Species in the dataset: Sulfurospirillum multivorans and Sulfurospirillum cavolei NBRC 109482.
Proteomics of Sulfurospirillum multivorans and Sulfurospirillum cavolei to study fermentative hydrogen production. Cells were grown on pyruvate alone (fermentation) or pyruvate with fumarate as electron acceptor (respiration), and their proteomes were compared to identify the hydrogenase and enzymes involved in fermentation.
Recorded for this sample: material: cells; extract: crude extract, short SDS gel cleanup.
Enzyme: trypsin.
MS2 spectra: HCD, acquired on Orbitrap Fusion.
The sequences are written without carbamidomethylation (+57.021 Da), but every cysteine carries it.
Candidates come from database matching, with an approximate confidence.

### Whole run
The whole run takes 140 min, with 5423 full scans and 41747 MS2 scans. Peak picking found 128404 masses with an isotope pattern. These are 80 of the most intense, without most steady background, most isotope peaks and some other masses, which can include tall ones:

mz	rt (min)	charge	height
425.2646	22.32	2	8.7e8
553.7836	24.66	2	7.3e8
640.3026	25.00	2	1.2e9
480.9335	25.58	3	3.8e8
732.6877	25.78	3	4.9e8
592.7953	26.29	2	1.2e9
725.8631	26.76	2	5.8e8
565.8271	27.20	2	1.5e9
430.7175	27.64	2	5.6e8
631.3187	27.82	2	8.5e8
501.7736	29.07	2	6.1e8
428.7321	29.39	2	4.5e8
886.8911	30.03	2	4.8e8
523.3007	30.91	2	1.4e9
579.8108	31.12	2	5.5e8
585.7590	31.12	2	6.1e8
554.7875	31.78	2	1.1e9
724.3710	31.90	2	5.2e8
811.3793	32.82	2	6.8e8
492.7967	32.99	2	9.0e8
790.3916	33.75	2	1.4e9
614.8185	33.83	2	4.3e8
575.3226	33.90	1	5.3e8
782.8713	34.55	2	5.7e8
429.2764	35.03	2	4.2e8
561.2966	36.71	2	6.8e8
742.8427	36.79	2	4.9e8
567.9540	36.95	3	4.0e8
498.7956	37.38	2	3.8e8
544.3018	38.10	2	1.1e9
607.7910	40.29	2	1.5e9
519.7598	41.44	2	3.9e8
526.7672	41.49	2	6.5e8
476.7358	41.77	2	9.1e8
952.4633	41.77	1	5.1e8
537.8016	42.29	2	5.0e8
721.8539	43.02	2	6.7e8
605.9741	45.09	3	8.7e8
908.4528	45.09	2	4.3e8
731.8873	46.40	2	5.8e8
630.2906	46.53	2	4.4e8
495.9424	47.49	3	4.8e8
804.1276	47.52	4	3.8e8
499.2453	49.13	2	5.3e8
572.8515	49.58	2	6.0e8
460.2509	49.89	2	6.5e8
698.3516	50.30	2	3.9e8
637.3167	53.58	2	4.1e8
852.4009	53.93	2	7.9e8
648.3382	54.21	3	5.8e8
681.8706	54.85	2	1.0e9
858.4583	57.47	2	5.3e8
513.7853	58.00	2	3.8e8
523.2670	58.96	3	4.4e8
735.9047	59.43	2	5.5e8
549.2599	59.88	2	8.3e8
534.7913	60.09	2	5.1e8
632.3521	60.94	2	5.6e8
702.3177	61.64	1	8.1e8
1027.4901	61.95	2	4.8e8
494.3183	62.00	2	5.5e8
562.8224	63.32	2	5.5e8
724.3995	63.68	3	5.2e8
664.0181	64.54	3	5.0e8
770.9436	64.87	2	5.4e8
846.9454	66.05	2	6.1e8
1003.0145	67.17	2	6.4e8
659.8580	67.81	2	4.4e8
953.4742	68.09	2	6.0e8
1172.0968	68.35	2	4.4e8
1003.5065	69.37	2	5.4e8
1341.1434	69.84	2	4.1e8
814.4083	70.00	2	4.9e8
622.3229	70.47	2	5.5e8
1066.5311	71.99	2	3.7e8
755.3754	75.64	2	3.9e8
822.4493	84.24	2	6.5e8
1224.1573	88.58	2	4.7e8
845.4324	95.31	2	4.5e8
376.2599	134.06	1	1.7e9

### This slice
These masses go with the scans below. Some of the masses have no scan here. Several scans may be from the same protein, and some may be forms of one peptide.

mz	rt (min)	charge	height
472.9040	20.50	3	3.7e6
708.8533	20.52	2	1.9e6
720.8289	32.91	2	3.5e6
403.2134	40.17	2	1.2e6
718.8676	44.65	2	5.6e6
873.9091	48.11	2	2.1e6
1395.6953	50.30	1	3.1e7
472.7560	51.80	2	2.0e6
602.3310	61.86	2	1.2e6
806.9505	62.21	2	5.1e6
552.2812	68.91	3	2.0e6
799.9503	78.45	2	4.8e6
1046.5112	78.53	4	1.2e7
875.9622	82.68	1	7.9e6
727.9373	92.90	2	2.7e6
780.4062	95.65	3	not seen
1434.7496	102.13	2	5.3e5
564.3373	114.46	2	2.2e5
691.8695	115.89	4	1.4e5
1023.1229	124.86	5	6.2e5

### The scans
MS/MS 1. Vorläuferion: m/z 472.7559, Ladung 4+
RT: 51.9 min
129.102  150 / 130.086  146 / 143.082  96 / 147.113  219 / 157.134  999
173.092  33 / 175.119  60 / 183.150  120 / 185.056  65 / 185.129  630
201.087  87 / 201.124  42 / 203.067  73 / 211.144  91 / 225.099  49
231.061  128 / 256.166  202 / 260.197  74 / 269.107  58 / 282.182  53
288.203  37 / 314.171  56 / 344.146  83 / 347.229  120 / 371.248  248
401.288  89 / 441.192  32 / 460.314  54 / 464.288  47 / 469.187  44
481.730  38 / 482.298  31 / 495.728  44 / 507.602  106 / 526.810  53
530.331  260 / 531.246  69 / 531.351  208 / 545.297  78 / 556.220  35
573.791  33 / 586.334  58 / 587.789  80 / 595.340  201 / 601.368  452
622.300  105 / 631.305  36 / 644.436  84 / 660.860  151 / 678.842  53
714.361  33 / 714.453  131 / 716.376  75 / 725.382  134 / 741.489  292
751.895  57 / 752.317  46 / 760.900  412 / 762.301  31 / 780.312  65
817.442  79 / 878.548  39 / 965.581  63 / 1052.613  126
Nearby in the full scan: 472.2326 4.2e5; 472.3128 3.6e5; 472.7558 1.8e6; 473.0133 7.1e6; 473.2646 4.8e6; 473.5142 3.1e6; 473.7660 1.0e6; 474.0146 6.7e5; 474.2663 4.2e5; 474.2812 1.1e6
Fragment annotation: no assignments
What it could be: not identified

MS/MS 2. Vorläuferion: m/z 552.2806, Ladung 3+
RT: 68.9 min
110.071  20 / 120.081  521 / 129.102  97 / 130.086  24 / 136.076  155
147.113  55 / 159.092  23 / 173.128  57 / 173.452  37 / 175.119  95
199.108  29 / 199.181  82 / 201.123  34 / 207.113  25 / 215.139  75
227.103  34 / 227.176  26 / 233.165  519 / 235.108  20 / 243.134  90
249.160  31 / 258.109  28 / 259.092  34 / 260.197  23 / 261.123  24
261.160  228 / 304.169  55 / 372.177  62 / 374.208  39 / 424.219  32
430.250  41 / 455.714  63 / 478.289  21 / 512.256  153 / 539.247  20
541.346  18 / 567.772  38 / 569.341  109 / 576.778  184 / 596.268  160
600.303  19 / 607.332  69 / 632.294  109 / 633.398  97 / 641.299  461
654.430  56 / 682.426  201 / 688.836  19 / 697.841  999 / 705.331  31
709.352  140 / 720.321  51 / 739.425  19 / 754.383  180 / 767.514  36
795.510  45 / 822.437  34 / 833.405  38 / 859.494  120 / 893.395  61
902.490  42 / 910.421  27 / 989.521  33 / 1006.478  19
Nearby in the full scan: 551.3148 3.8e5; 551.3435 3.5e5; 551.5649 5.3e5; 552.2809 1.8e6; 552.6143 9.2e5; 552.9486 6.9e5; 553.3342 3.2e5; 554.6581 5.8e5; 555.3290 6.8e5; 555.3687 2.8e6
Fragment annotation: 175.12: y1; 478.29: y3; 607.33: y4; 304.17: y4^2+; 910.42: y7; 455.71: y7^2+; 512.26: y8^2+; 576.78: y9^2+; 641.30: y10^2+; 697.84: y11^2+; 754.38: y12^2+; 261.16: b2; 705.33: y5-NH3; 893.40: y7-NH3; 1006.48: y8-NH3; 567.77: y9-H2O^2+; 632.29: y10-H2O^2+; 688.84: y11-H2O^2+; 233.17: a2; 199.18: int. LI-CO; 215.14: int. IE-CO; 227.18: int. LI; 243.13: int. IE; 259.09: int. EE; 372.18: int. IEE; 120.08: immonium F
What it could be: {"FLIEELGMDEFRR": 0.99}
Protein: Ferredoxin--sulfite reductase (SMUL_3092, A0AA86APG6)

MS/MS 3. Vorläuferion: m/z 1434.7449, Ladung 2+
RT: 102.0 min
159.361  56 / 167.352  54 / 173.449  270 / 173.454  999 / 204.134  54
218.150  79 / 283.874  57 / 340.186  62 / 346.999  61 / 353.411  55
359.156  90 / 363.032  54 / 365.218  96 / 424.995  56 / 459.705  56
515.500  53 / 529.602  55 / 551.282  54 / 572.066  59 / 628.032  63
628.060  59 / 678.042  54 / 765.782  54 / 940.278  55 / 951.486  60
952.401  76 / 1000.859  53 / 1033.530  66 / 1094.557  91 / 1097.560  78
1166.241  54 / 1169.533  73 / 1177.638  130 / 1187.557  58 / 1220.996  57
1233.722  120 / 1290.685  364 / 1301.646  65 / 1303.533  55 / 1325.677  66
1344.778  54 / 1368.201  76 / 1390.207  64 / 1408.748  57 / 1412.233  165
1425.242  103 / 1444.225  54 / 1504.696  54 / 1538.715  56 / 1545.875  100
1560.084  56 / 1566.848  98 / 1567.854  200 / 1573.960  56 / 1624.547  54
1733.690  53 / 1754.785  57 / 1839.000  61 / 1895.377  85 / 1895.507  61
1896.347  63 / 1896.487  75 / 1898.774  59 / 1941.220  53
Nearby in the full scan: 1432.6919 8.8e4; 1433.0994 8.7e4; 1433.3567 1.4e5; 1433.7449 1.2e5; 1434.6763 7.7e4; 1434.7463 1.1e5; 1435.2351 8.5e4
Fragment annotation: no assignments
What it could be: no reliable match

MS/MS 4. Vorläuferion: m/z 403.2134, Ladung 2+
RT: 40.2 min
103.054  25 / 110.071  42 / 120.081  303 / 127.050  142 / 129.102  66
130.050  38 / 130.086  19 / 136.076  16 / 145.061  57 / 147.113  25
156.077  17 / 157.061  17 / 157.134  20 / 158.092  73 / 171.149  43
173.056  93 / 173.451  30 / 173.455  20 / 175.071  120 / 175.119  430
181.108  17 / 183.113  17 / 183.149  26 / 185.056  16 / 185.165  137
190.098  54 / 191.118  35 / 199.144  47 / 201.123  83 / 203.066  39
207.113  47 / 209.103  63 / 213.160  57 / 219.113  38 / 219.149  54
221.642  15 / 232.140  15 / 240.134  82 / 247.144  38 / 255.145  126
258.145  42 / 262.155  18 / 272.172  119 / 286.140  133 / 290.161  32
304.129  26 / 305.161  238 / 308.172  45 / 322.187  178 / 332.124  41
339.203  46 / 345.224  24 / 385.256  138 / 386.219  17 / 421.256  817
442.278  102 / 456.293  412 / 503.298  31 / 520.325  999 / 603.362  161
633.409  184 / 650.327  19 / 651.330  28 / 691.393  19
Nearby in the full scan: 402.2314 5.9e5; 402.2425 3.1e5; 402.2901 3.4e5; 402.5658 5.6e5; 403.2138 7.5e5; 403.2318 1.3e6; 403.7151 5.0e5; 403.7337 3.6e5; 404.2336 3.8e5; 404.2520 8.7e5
Fragment annotation: 175.12: y1; 272.17: y2; 385.26: y3; 456.29: y4; 603.36: y5; 203.07: b2; 158.09: y1-NH3; 255.15: y2-NH3; 185.06: b2-H2O; 332.12: b3-H2O; 175.07: a2; 120.08: immonium F
What it could be: {"DSFALPR": 0.99}
Protein: Ferredoxin--sulfite reductase (SMUL_3092, A0AA86APG6)
Likely interfering peptide: GDIVVFR (2+, m/z 403.23): 173.06: b2; 286.14: b3; 322.19: y2; 421.26: y3; 520.33: y4; 633.41: y5

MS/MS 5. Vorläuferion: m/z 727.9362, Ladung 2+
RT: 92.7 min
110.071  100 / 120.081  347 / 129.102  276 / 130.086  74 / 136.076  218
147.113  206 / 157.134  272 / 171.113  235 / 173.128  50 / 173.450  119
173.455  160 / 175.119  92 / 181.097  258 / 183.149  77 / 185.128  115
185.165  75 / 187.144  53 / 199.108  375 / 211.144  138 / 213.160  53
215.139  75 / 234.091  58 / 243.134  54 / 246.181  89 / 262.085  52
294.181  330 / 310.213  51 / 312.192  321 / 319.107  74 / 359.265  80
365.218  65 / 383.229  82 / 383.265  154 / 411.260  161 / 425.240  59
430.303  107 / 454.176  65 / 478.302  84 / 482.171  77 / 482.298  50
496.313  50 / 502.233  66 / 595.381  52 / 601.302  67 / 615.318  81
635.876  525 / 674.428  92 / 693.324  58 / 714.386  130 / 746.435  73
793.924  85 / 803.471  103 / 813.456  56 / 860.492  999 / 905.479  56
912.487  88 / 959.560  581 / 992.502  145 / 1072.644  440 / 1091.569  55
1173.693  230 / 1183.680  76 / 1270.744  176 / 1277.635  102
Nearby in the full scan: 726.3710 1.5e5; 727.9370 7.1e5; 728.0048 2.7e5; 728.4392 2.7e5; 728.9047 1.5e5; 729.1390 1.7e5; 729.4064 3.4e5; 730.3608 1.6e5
Fragment annotation: 147.11: y1; 246.18: y2; 359.27: y3; 430.30: y4; 674.43: y6; 803.47: y7; 860.49: y8; 959.56: y9; 1072.64: y10; 1173.69: y11; 1270.74: y12; 635.88: y12^2+; 185.13: b2; 383.23: b4; 496.31: b5; 595.38: b6; 912.49: b9; 129.10: y1-H2O; 130.09: y1-NH3; 365.22: b4-H2O; 478.30: b5-H2O; 157.13: a2; 171.11: int. PT-CO; 181.10: int. PT-H2O; 183.15: int. LP-CO; 185.17: int. LV-CO; 187.14: int. TL-CO; 199.11: int. PT; 211.14: int. LP; 213.16: int. LV; 215.14: int. TL; 294.18: int. LPT-H2O; 312.19: int. LPT; 411.26: int. PTLV
What it could be: {"ALPTLVGEMIALVK": 0.99}
Protein: Putative glutamine transport system permease protein GlnP (SMUL_0181, A0AA86DX12)

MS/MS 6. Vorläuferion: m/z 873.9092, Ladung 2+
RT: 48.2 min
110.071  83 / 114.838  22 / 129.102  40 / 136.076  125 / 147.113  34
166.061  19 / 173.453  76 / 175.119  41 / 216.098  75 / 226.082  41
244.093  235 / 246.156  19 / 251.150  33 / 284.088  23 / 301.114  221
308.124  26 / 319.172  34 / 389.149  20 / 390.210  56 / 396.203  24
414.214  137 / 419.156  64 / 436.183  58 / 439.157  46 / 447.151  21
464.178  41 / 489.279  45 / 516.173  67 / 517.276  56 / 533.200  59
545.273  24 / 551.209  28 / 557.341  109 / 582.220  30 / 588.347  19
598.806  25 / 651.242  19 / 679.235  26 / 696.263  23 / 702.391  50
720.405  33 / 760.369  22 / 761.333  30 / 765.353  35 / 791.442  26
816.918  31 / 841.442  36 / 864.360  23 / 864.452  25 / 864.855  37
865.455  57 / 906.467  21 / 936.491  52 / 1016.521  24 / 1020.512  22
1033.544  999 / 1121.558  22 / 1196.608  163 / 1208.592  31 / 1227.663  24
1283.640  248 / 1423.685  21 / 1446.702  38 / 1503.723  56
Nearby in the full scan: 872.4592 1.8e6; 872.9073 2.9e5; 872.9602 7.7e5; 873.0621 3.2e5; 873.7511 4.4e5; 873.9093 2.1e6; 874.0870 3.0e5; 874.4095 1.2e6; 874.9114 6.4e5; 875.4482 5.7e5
Fragment annotation: 175.12: y1; 319.17: y3; 390.21: y4; 489.28: y5; 588.35: y6; 702.39: y7; 865.46: y8; 936.49: y9; 1033.54: y10; 517.28: y10^2+; 1196.61: y11; 598.81: y11^2+; 1283.64: y12; 1446.70: y13; 1503.72: y14; 244.09: b2; 301.11: b3; 464.18: b4; 551.21: b5; 1016.52: y10-NH3; 226.08: b2-H2O; 284.09: b3-NH3; 447.15: b4-NH3; 533.20: b5-H2O; 696.26: b6-H2O; 864.36: b8-H2O; 216.10: a2; 436.18: a4; 308.12: int. GYS; 545.27: int. PAYNV; 136.08: immonium Y
What it could be: {"NEGYSYPAYNVVAGSR": 0.99}
Protein: Ferredoxin--sulfite reductase (SMUL_3092, A0AA86APG6)

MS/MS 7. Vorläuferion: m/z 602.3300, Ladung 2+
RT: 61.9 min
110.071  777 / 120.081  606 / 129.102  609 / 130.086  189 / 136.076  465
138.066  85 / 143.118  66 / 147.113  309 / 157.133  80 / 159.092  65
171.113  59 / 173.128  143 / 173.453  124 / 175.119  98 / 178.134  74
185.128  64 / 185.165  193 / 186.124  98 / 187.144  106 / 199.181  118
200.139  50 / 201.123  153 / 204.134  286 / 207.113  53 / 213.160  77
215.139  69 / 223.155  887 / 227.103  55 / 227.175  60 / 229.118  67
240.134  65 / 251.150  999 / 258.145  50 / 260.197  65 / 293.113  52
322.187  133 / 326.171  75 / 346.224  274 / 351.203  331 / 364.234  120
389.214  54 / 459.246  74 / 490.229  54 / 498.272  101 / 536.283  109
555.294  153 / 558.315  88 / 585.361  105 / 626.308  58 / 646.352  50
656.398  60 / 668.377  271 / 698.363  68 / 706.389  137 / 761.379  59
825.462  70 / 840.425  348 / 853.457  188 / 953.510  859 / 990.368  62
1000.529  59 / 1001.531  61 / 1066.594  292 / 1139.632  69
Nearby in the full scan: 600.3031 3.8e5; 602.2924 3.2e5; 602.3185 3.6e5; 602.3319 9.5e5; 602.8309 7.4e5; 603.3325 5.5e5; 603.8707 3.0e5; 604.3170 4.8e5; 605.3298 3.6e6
Fragment annotation: 147.11: y1; 204.13: y2; 351.20: y3; 498.27: y4; 555.29: y5; 668.38: y6; 840.43: y8; 953.51: y9; 1066.59: y10; 251.15: b2; 364.23: b3; 536.28: b5; 706.39: b7; 853.46: b8; 1000.53: b9; 129.10: y1-H2O; 130.09: y1-NH3; 186.12: y2-H2O; 346.22: b3-H2O; 223.16: a2; 825.46: a8; 143.12: int. IG-CO; 171.11: int. IG; 199.18: int. LI-CO; 201.12: int. DL-CO; 227.18: int. LI; 229.12: int. DL; 110.07: immonium H; 120.08: immonium F; 1001.53: b9 13C
What it could be: {"HLIGDLGFFGK": 0.99}
Protein: Ferredoxin--sulfite reductase (SMUL_3092, A0AA86APG6)

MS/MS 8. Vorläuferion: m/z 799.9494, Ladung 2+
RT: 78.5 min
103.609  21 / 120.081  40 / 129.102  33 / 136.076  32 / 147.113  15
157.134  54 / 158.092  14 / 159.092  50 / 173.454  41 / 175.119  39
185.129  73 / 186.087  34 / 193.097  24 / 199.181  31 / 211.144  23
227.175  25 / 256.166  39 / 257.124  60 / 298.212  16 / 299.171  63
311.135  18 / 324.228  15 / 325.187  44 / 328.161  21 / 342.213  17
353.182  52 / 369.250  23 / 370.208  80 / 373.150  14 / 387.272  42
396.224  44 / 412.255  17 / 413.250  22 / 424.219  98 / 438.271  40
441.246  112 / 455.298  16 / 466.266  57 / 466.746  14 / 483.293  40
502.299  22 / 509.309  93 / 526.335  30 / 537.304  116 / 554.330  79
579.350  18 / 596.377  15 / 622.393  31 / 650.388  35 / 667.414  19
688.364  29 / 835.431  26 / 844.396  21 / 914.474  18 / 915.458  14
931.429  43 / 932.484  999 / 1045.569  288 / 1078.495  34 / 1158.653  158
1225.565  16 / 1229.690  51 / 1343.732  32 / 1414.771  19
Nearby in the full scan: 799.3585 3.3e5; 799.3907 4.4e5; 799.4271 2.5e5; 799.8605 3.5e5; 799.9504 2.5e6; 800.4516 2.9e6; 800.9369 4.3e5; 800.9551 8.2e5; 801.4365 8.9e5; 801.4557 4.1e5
Fragment annotation: 175.12: y1; 387.27: y3; 502.30: y4; 688.36: y6; 835.43: y7; 932.48: y8; 466.75: y8^2+; 1045.57: y9; 1158.65: y10; 1229.69: y11; 1343.73: y12; 1414.77: y13; 185.13: b2; 256.17: b3; 370.21: b4; 441.25: b5; 554.33: b6; 667.41: b7; 158.09: y1-NH3; 914.47: y8-H2O; 915.46: y8-NH3; 353.18: b4-NH3; 424.22: b5-NH3; 537.30: b6-NH3; 650.39: b7-NH3; 157.13: a2; 342.21: a4; 413.25: a5; 526.34: a6; 186.09: int. AN; 199.18: int. LL-CO; 211.14: int. LP; 227.18: int. LL; 257.12: int. ANA; 298.21: int. ALL; 299.17: int. LAN; 324.23: int. LLP; 412.26: int. NALL; 120.08: immonium F
What it could be: {"ALANALLPFGEDVLR": 0.99}
Protein: Ferredoxin--sulfite reductase (SMUL_3092, A0AA86APG6)

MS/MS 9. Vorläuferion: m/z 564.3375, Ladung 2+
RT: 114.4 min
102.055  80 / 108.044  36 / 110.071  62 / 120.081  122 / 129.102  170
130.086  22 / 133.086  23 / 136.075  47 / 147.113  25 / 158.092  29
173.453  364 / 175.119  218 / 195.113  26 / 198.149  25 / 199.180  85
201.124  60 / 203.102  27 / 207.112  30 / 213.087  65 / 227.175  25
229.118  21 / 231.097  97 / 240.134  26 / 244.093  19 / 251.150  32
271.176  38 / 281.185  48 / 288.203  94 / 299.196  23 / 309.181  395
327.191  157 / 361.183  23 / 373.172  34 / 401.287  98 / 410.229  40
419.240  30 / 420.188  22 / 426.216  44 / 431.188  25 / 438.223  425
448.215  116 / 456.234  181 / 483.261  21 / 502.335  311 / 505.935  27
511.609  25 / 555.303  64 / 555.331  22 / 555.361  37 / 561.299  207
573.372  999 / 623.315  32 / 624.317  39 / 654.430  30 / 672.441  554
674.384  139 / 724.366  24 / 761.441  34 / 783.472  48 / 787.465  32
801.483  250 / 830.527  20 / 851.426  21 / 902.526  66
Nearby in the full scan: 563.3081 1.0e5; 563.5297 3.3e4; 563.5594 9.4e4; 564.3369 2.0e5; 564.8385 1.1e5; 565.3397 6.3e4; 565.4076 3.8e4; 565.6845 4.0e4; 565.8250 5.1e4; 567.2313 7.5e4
Fragment annotation: no assignments
What it could be: unidentified
Several fragments fit a peptide of similar m/z: KEDIHIDLKENQLIISGER (4+, m/z 563.31): 175.12: y1; 361.18: y3; 373.17: b3; 448.22: y4; 561.30: y5; 623.32: b5; 674.38: y6; 787.47: y7; 851.43: b7

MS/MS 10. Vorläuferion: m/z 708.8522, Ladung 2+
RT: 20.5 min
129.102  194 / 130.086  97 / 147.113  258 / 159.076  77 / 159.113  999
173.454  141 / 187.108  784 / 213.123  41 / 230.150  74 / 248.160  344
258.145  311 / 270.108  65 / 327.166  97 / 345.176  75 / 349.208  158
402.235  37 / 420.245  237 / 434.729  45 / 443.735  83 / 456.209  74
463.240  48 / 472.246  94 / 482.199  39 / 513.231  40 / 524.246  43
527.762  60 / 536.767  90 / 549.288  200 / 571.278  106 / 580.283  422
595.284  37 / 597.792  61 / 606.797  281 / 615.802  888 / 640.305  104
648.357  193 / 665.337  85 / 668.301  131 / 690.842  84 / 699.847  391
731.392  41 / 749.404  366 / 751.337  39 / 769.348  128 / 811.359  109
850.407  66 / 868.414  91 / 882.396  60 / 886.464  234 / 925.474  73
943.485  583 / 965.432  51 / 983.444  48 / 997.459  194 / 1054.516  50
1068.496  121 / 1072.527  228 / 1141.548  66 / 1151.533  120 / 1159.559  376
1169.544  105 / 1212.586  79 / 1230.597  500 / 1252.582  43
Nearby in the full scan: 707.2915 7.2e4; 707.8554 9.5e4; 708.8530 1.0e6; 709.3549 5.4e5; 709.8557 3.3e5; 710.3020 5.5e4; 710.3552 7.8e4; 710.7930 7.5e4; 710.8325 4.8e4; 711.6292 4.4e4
Fragment annotation: 147.11: y1; 248.16: y2; 349.21: y3; 420.25: y4; 549.29: y5; 648.36: y6; 749.40: y7; 886.46: y8; 443.74: y8^2+; 943.49: y9; 472.25: y9^2+; 1072.53: y10; 536.77: y10^2+; 1159.56: y11; 580.28: y11^2+; 1230.60: y12; 615.80: y12^2+; 665.34: y13^2+; 187.11: b2; 258.15: b3; 345.18: b4; 668.30: b7; 769.35: b8; 868.41: b9; 997.46: b10; 1068.50: b11; 1169.54: b12; 129.10: y1-H2O; 130.09: y1-NH3; 402.24: y4-H2O; 731.39: y7-H2O; 434.73: y8-H2O^2+; 925.47: y9-H2O; 463.24: y9-H2O^2+; 1054.52: y10-H2O; 527.76: y10-H2O^2+; 1141.55: y11-H2O; 571.28: y11-H2O^2+; 1212.59: y12-H2O; 606.80: y12-H2O^2+; 327.17: b4-H2O; 456.21: b5-H2O; 513.23: b6-H2O; 751.34: b8-H2O; 850.41: b9-H2O; 1151.53: b12-H2O; 1252.58: b13-H2O; 159.11: a2; 230.15: a3; 640.31: a7; 699.85: prec-H2O^2+; 159.08: int. AS
What it could be: {"SVASEGHTVEATTK": 0.99}
Protein: Ferredoxin--sulfite reductase (SMUL_3092, A0AA86APG6)

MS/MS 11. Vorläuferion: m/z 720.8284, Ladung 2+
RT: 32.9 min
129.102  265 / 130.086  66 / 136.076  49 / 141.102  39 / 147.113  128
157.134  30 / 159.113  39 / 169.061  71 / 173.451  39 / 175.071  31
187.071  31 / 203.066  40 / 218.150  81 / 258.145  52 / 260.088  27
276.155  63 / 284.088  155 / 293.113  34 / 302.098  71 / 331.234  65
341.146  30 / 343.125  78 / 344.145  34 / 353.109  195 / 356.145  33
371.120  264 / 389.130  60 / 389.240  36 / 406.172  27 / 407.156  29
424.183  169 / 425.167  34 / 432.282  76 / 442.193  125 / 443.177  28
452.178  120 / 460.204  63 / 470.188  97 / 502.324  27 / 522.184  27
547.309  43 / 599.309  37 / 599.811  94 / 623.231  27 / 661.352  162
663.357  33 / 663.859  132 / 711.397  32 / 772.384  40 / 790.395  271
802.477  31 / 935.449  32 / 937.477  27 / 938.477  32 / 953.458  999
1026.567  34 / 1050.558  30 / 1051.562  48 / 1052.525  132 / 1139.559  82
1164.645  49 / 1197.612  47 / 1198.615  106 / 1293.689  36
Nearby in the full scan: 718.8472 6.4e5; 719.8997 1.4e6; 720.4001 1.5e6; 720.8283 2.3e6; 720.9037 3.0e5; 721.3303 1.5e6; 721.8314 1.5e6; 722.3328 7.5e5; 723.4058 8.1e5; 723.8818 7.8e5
Fragment annotation: 147.11: y1; 218.15: y2; 331.23: y3; 432.28: y4; 547.31: y5; 661.35: y6; 790.40: y7; 953.46: y8; 1052.53: y9; 1139.56: y10; 187.07: b2; 302.10: b3; 389.13: b4; 129.10: y1-H2O; 130.09: y1-NH3; 772.38: y7-H2O; 935.45: y8-H2O; 169.06: b2-H2O; 284.09: b3-H2O; 371.12: b4-H2O; 470.19: b5-H2O; 175.07: int. DS-CO; 203.07: int. DS; 260.09: int. GDS; 293.11: int. YE; 407.16: int. YEN; 522.18: int. YEND; 136.08: immonium Y
What it could be: {"EGDSVYENDTLAK": 0.99}
Protein: Putative glutamine transport system permease protein GlnP (SMUL_0181, A0AA86DX12)
Likely interfering peptide: IKGDSHAVEILEK (2+, m/z 719.90): 276.16: y2; 389.24: y3; 502.32: y4; 937.48: b9; 1050.56: b10; 1197.61: y11

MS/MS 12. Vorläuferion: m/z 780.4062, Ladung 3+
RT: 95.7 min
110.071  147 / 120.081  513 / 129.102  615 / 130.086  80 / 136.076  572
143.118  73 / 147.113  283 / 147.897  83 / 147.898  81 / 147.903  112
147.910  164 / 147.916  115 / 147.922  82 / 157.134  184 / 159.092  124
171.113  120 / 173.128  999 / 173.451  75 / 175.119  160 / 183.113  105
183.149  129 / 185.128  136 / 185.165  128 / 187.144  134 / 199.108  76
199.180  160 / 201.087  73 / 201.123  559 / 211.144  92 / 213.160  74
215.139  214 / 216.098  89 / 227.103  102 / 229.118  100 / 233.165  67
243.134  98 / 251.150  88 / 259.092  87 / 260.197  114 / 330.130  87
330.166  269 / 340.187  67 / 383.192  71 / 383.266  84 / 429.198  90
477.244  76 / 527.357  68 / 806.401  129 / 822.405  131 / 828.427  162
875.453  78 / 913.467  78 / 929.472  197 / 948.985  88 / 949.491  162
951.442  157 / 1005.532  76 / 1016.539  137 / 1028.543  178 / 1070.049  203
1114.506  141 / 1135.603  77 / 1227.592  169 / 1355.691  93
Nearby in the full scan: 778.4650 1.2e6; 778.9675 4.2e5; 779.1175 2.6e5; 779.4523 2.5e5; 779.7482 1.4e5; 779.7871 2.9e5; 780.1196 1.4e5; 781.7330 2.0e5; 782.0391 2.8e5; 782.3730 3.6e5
Fragment annotation: 147.11: y1; 260.20: y2; 822.41: y7; 951.44: y8; 1114.51: y9; 1227.59: y10; 1355.69: y11; 913.47: y15^2+; 948.99: y16^2+; 1005.53: y17^2+; 1070.05: y18^2+; 201.12: b2; 330.17: b3; 875.45: b15^2+; 129.10: y1-H2O; 130.09: y1-NH3; 183.11: b2-H2O; 173.13: a2; 157.13: int. LA-CO; 185.13: int. LA; 185.17: int. VI-CO; 187.14: int. TL-CO; 201.09: int. AE; 213.16: int. VI; 215.14: int. TL; 216.10: int. NT; 229.12: int. EV; 243.13: int. IE; 259.09: int. EE; 330.13: int. AEE; 429.20: int. AEEV; 136.08: immonium Y; 949.49: y16^2+ 13C
What it could be: {"SIELAEEVIKLYETMDNTLK": 0.99}
Protein: Ferredoxin--sulfite reductase (SMUL_3092, A0AA86APG6)

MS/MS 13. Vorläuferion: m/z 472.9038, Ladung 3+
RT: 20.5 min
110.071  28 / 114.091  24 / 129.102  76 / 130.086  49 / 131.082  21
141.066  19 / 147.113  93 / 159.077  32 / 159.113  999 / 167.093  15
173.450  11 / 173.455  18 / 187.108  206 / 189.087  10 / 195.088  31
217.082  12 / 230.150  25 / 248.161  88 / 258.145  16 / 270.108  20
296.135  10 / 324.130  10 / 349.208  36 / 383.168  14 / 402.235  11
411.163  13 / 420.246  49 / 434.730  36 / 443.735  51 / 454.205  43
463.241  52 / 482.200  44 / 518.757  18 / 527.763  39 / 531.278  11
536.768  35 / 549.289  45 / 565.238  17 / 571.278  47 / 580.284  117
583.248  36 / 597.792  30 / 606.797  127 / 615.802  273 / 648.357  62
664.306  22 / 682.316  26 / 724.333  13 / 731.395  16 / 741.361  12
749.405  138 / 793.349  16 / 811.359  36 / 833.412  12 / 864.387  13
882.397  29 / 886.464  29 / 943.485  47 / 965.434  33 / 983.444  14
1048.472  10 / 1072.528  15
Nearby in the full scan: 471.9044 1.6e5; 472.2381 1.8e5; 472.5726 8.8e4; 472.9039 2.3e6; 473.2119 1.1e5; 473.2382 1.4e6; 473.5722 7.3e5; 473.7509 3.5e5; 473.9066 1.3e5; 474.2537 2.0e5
Same neutral mass as scan 10, at another charge and at about the same time. Recurring here: that scan's y7, y8, y8^2+, y9, y10, y10^2+, y11^2+ and y12^2+.
Fragment annotation: 147.11: y1; 248.16: y2; 349.21: y3; 420.25: y4; 549.29: y5; 648.36: y6; 749.41: y7; 886.46: y8; 443.74: y8^2+; 943.49: y9; 1072.53: y10; 536.77: y10^2+; 580.28: y11^2+; 615.80: y12^2+; 187.11: b2; 258.15: b3; 129.10: y1-H2O; 130.09: y1-NH3; 402.24: y4-H2O; 531.28: y5-H2O; 731.40: y7-H2O; 434.73: y8-H2O^2+; 463.24: y9-H2O^2+; 527.76: y10-H2O^2+; 571.28: y11-H2O^2+; 606.80: y12-H2O^2+; 159.11: a2; 230.15: a3; 131.08: int. AS-CO; 141.07: int. AS-H2O; 159.08: int. AS; 167.09: int. GH-CO; 189.09: int. SE-CO; 195.09: int. GH; 217.08: int. SE; 296.14: int. GHT; 324.13: int. EGH; 411.16: int. SEGH; 110.07: immonium H
What it could be: {"SVASEGHTVEATTK": 0.99}
Protein: Ferredoxin--sulfite reductase (SMUL_3092, A0AA86APG6)

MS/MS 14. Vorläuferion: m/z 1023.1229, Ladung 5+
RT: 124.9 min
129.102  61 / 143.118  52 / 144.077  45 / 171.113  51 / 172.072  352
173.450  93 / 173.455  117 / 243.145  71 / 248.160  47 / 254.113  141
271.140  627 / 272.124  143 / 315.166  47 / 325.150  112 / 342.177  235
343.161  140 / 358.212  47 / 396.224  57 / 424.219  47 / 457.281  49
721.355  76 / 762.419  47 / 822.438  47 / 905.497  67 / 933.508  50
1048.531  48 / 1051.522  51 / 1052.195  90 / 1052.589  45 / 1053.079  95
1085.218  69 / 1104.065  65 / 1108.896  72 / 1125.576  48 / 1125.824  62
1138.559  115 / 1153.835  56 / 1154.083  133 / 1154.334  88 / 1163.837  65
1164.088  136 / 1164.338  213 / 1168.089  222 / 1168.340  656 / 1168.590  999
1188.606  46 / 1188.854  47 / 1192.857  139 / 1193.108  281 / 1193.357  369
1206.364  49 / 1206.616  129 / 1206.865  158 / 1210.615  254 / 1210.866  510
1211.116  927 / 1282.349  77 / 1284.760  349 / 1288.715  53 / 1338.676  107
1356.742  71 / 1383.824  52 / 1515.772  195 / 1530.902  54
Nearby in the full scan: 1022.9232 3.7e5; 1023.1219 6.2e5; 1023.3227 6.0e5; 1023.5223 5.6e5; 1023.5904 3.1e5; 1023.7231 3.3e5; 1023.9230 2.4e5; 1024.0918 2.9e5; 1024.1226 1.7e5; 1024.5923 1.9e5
Fragment annotation: no assignments
What it could be: no confident match

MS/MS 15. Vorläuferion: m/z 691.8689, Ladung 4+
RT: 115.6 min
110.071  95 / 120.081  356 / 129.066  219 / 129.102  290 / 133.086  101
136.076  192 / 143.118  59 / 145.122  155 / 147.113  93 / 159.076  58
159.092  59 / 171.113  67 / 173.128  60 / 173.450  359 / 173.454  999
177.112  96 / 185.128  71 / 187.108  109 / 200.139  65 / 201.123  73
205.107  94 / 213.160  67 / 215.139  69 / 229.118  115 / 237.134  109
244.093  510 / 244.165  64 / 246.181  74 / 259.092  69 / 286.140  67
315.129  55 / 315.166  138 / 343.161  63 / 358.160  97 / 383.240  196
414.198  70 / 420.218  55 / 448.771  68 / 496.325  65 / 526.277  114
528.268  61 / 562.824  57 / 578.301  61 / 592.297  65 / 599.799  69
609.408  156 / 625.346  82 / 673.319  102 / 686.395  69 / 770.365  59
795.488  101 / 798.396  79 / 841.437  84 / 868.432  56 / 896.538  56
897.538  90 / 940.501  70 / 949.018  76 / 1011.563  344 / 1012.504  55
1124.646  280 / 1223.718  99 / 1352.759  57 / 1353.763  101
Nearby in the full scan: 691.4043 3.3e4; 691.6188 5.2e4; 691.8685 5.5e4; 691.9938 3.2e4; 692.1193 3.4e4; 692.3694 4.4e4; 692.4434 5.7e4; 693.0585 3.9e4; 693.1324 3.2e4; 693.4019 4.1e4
Fragment annotation: 147.11: y1; 246.18: y2; 383.24: y3; 496.33: y4; 609.41: y5; 795.49: y6; 896.54: y7; 448.77: y7^2+; 1011.56: y8; 1124.65: y9; 562.82: y9^2+; 1223.72: y10; 1352.76: y11; 129.07: b2; 244.09: b3; 343.16: b4; 414.20: b5; 868.43: b9; 592.30: b12^2+; 129.10: y1-H2O; 315.17: a4; 286.14: int. DVA; 358.16: int. VEE; 673.32: int. PAFVEE; 110.07: immonium H; 120.08: immonium F; 159.09: immonium W; 897.54: y7 13C; 1353.76: y11 13C
What it could be: {"AGDVAAFHVPAFVEEVLDTWLLHVK selected as M+1": 0.99}
Protein: Ferredoxin--sulfite reductase (SMUL_3092, A0AA86APG6)

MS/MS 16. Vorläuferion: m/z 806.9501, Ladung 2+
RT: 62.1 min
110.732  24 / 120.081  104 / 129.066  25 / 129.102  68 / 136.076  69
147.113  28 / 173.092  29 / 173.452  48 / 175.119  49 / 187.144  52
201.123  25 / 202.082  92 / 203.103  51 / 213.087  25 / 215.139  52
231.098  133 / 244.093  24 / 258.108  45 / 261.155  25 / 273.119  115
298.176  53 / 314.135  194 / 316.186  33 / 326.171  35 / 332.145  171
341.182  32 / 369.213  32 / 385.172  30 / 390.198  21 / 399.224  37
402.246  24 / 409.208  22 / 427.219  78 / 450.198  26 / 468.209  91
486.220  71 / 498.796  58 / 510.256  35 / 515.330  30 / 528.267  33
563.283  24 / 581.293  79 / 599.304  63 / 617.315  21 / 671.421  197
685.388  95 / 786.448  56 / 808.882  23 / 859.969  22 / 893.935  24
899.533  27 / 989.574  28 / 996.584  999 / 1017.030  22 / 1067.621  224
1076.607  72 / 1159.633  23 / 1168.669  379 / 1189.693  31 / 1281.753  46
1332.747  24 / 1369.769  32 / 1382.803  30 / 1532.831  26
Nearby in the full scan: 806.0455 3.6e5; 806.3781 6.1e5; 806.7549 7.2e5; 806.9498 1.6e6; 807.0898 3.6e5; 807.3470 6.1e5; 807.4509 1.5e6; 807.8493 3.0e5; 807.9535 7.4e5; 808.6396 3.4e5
Fragment annotation: 175.12: y1; 402.25: y3; 515.33: y4; 671.42: y6; 786.45: y7; 899.53: y8; 996.58: y9; 498.80: y9^2+; 1067.62: y10; 1168.67: y11; 1281.75: y12; 1382.80: y13; 231.10: b2; 332.15: b3; 617.32: b6; 213.09: b2-H2O; 314.14: b3-H2O; 427.22: b4-H2O; 528.27: b5-H2O; 599.30: b6-H2O; 203.10: a2; 173.09: int. TA; 187.14: int. TI-CO; 215.14: int. TI; 298.18: int. TIT-H2O; 316.19: int. TIT; 326.17: int. PLD
What it could be: {"TETITAPLDGVIQVR": 0.99}
Protein: Putative glutamine transport system permease protein GlnP (SMUL_0181, A0AA86DX12)

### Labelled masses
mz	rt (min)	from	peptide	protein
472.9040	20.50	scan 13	SVASEGHTVEATTK	Ferredoxin--sulfite reductase (A0AA86APG6)
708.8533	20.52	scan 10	SVASEGHTVEATTK	Ferredoxin--sulfite reductase (A0AA86APG6)
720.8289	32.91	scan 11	EGDSVYENDTLAK	Putative glutamine transport system permease protein GlnP (A0AA86DX12)
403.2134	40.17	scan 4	DSFALPR	Ferredoxin--sulfite reductase (A0AA86APG6)
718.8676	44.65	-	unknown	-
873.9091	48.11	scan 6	NEGYSYPAYNVVAGSR	Ferredoxin--sulfite reductase (A0AA86APG6)
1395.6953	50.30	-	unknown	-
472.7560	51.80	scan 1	unknown	-
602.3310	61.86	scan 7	HLIGDLGFFGK	Ferredoxin--sulfite reductase (A0AA86APG6)
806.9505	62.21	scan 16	TETITAPLDGVIQVR	Putative glutamine transport system permease protein GlnP (A0AA86DX12)
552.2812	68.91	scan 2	FLIEELGMDEFRR	Ferredoxin--sulfite reductase (A0AA86APG6)
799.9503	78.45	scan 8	ALANALLPFGEDVLR	Ferredoxin--sulfite reductase (A0AA86APG6)
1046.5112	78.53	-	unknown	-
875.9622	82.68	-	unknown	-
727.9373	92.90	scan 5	ALPTLVGEMIALVK	Putative glutamine transport system permease protein GlnP (A0AA86DX12)
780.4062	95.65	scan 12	SIELAEEVIKLYETMDNTLK	Ferredoxin--sulfite reductase (A0AA86APG6)
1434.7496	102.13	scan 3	unknown	-
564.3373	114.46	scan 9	unknown	-
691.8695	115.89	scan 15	AGDVAAFHVPAFVEEVLDTWLLHVK selected as M+1	Ferredoxin--sulfite reductase (A0AA86APG6)
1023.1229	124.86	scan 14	unknown	-

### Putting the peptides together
- Scans 2, 4, 6, 7, 8, 10, 12, 13 and 15: 8 peptides of Ferredoxin--sulfite reductase (SMUL_3092, A0AA86APG6). These scans cover residues 158-164, 252-264, 339-353, 449-459, 463-478, 490-514, 651-670 and 736-749 of its 761 residues.
- Scans 5, 11 and 16: 3 peptides of Putative glutamine transport system permease protein GlnP (SMUL_0181, A0AA86DX12). These scans cover residues 55-69, 96-108 and 246-259 of its 321 residues.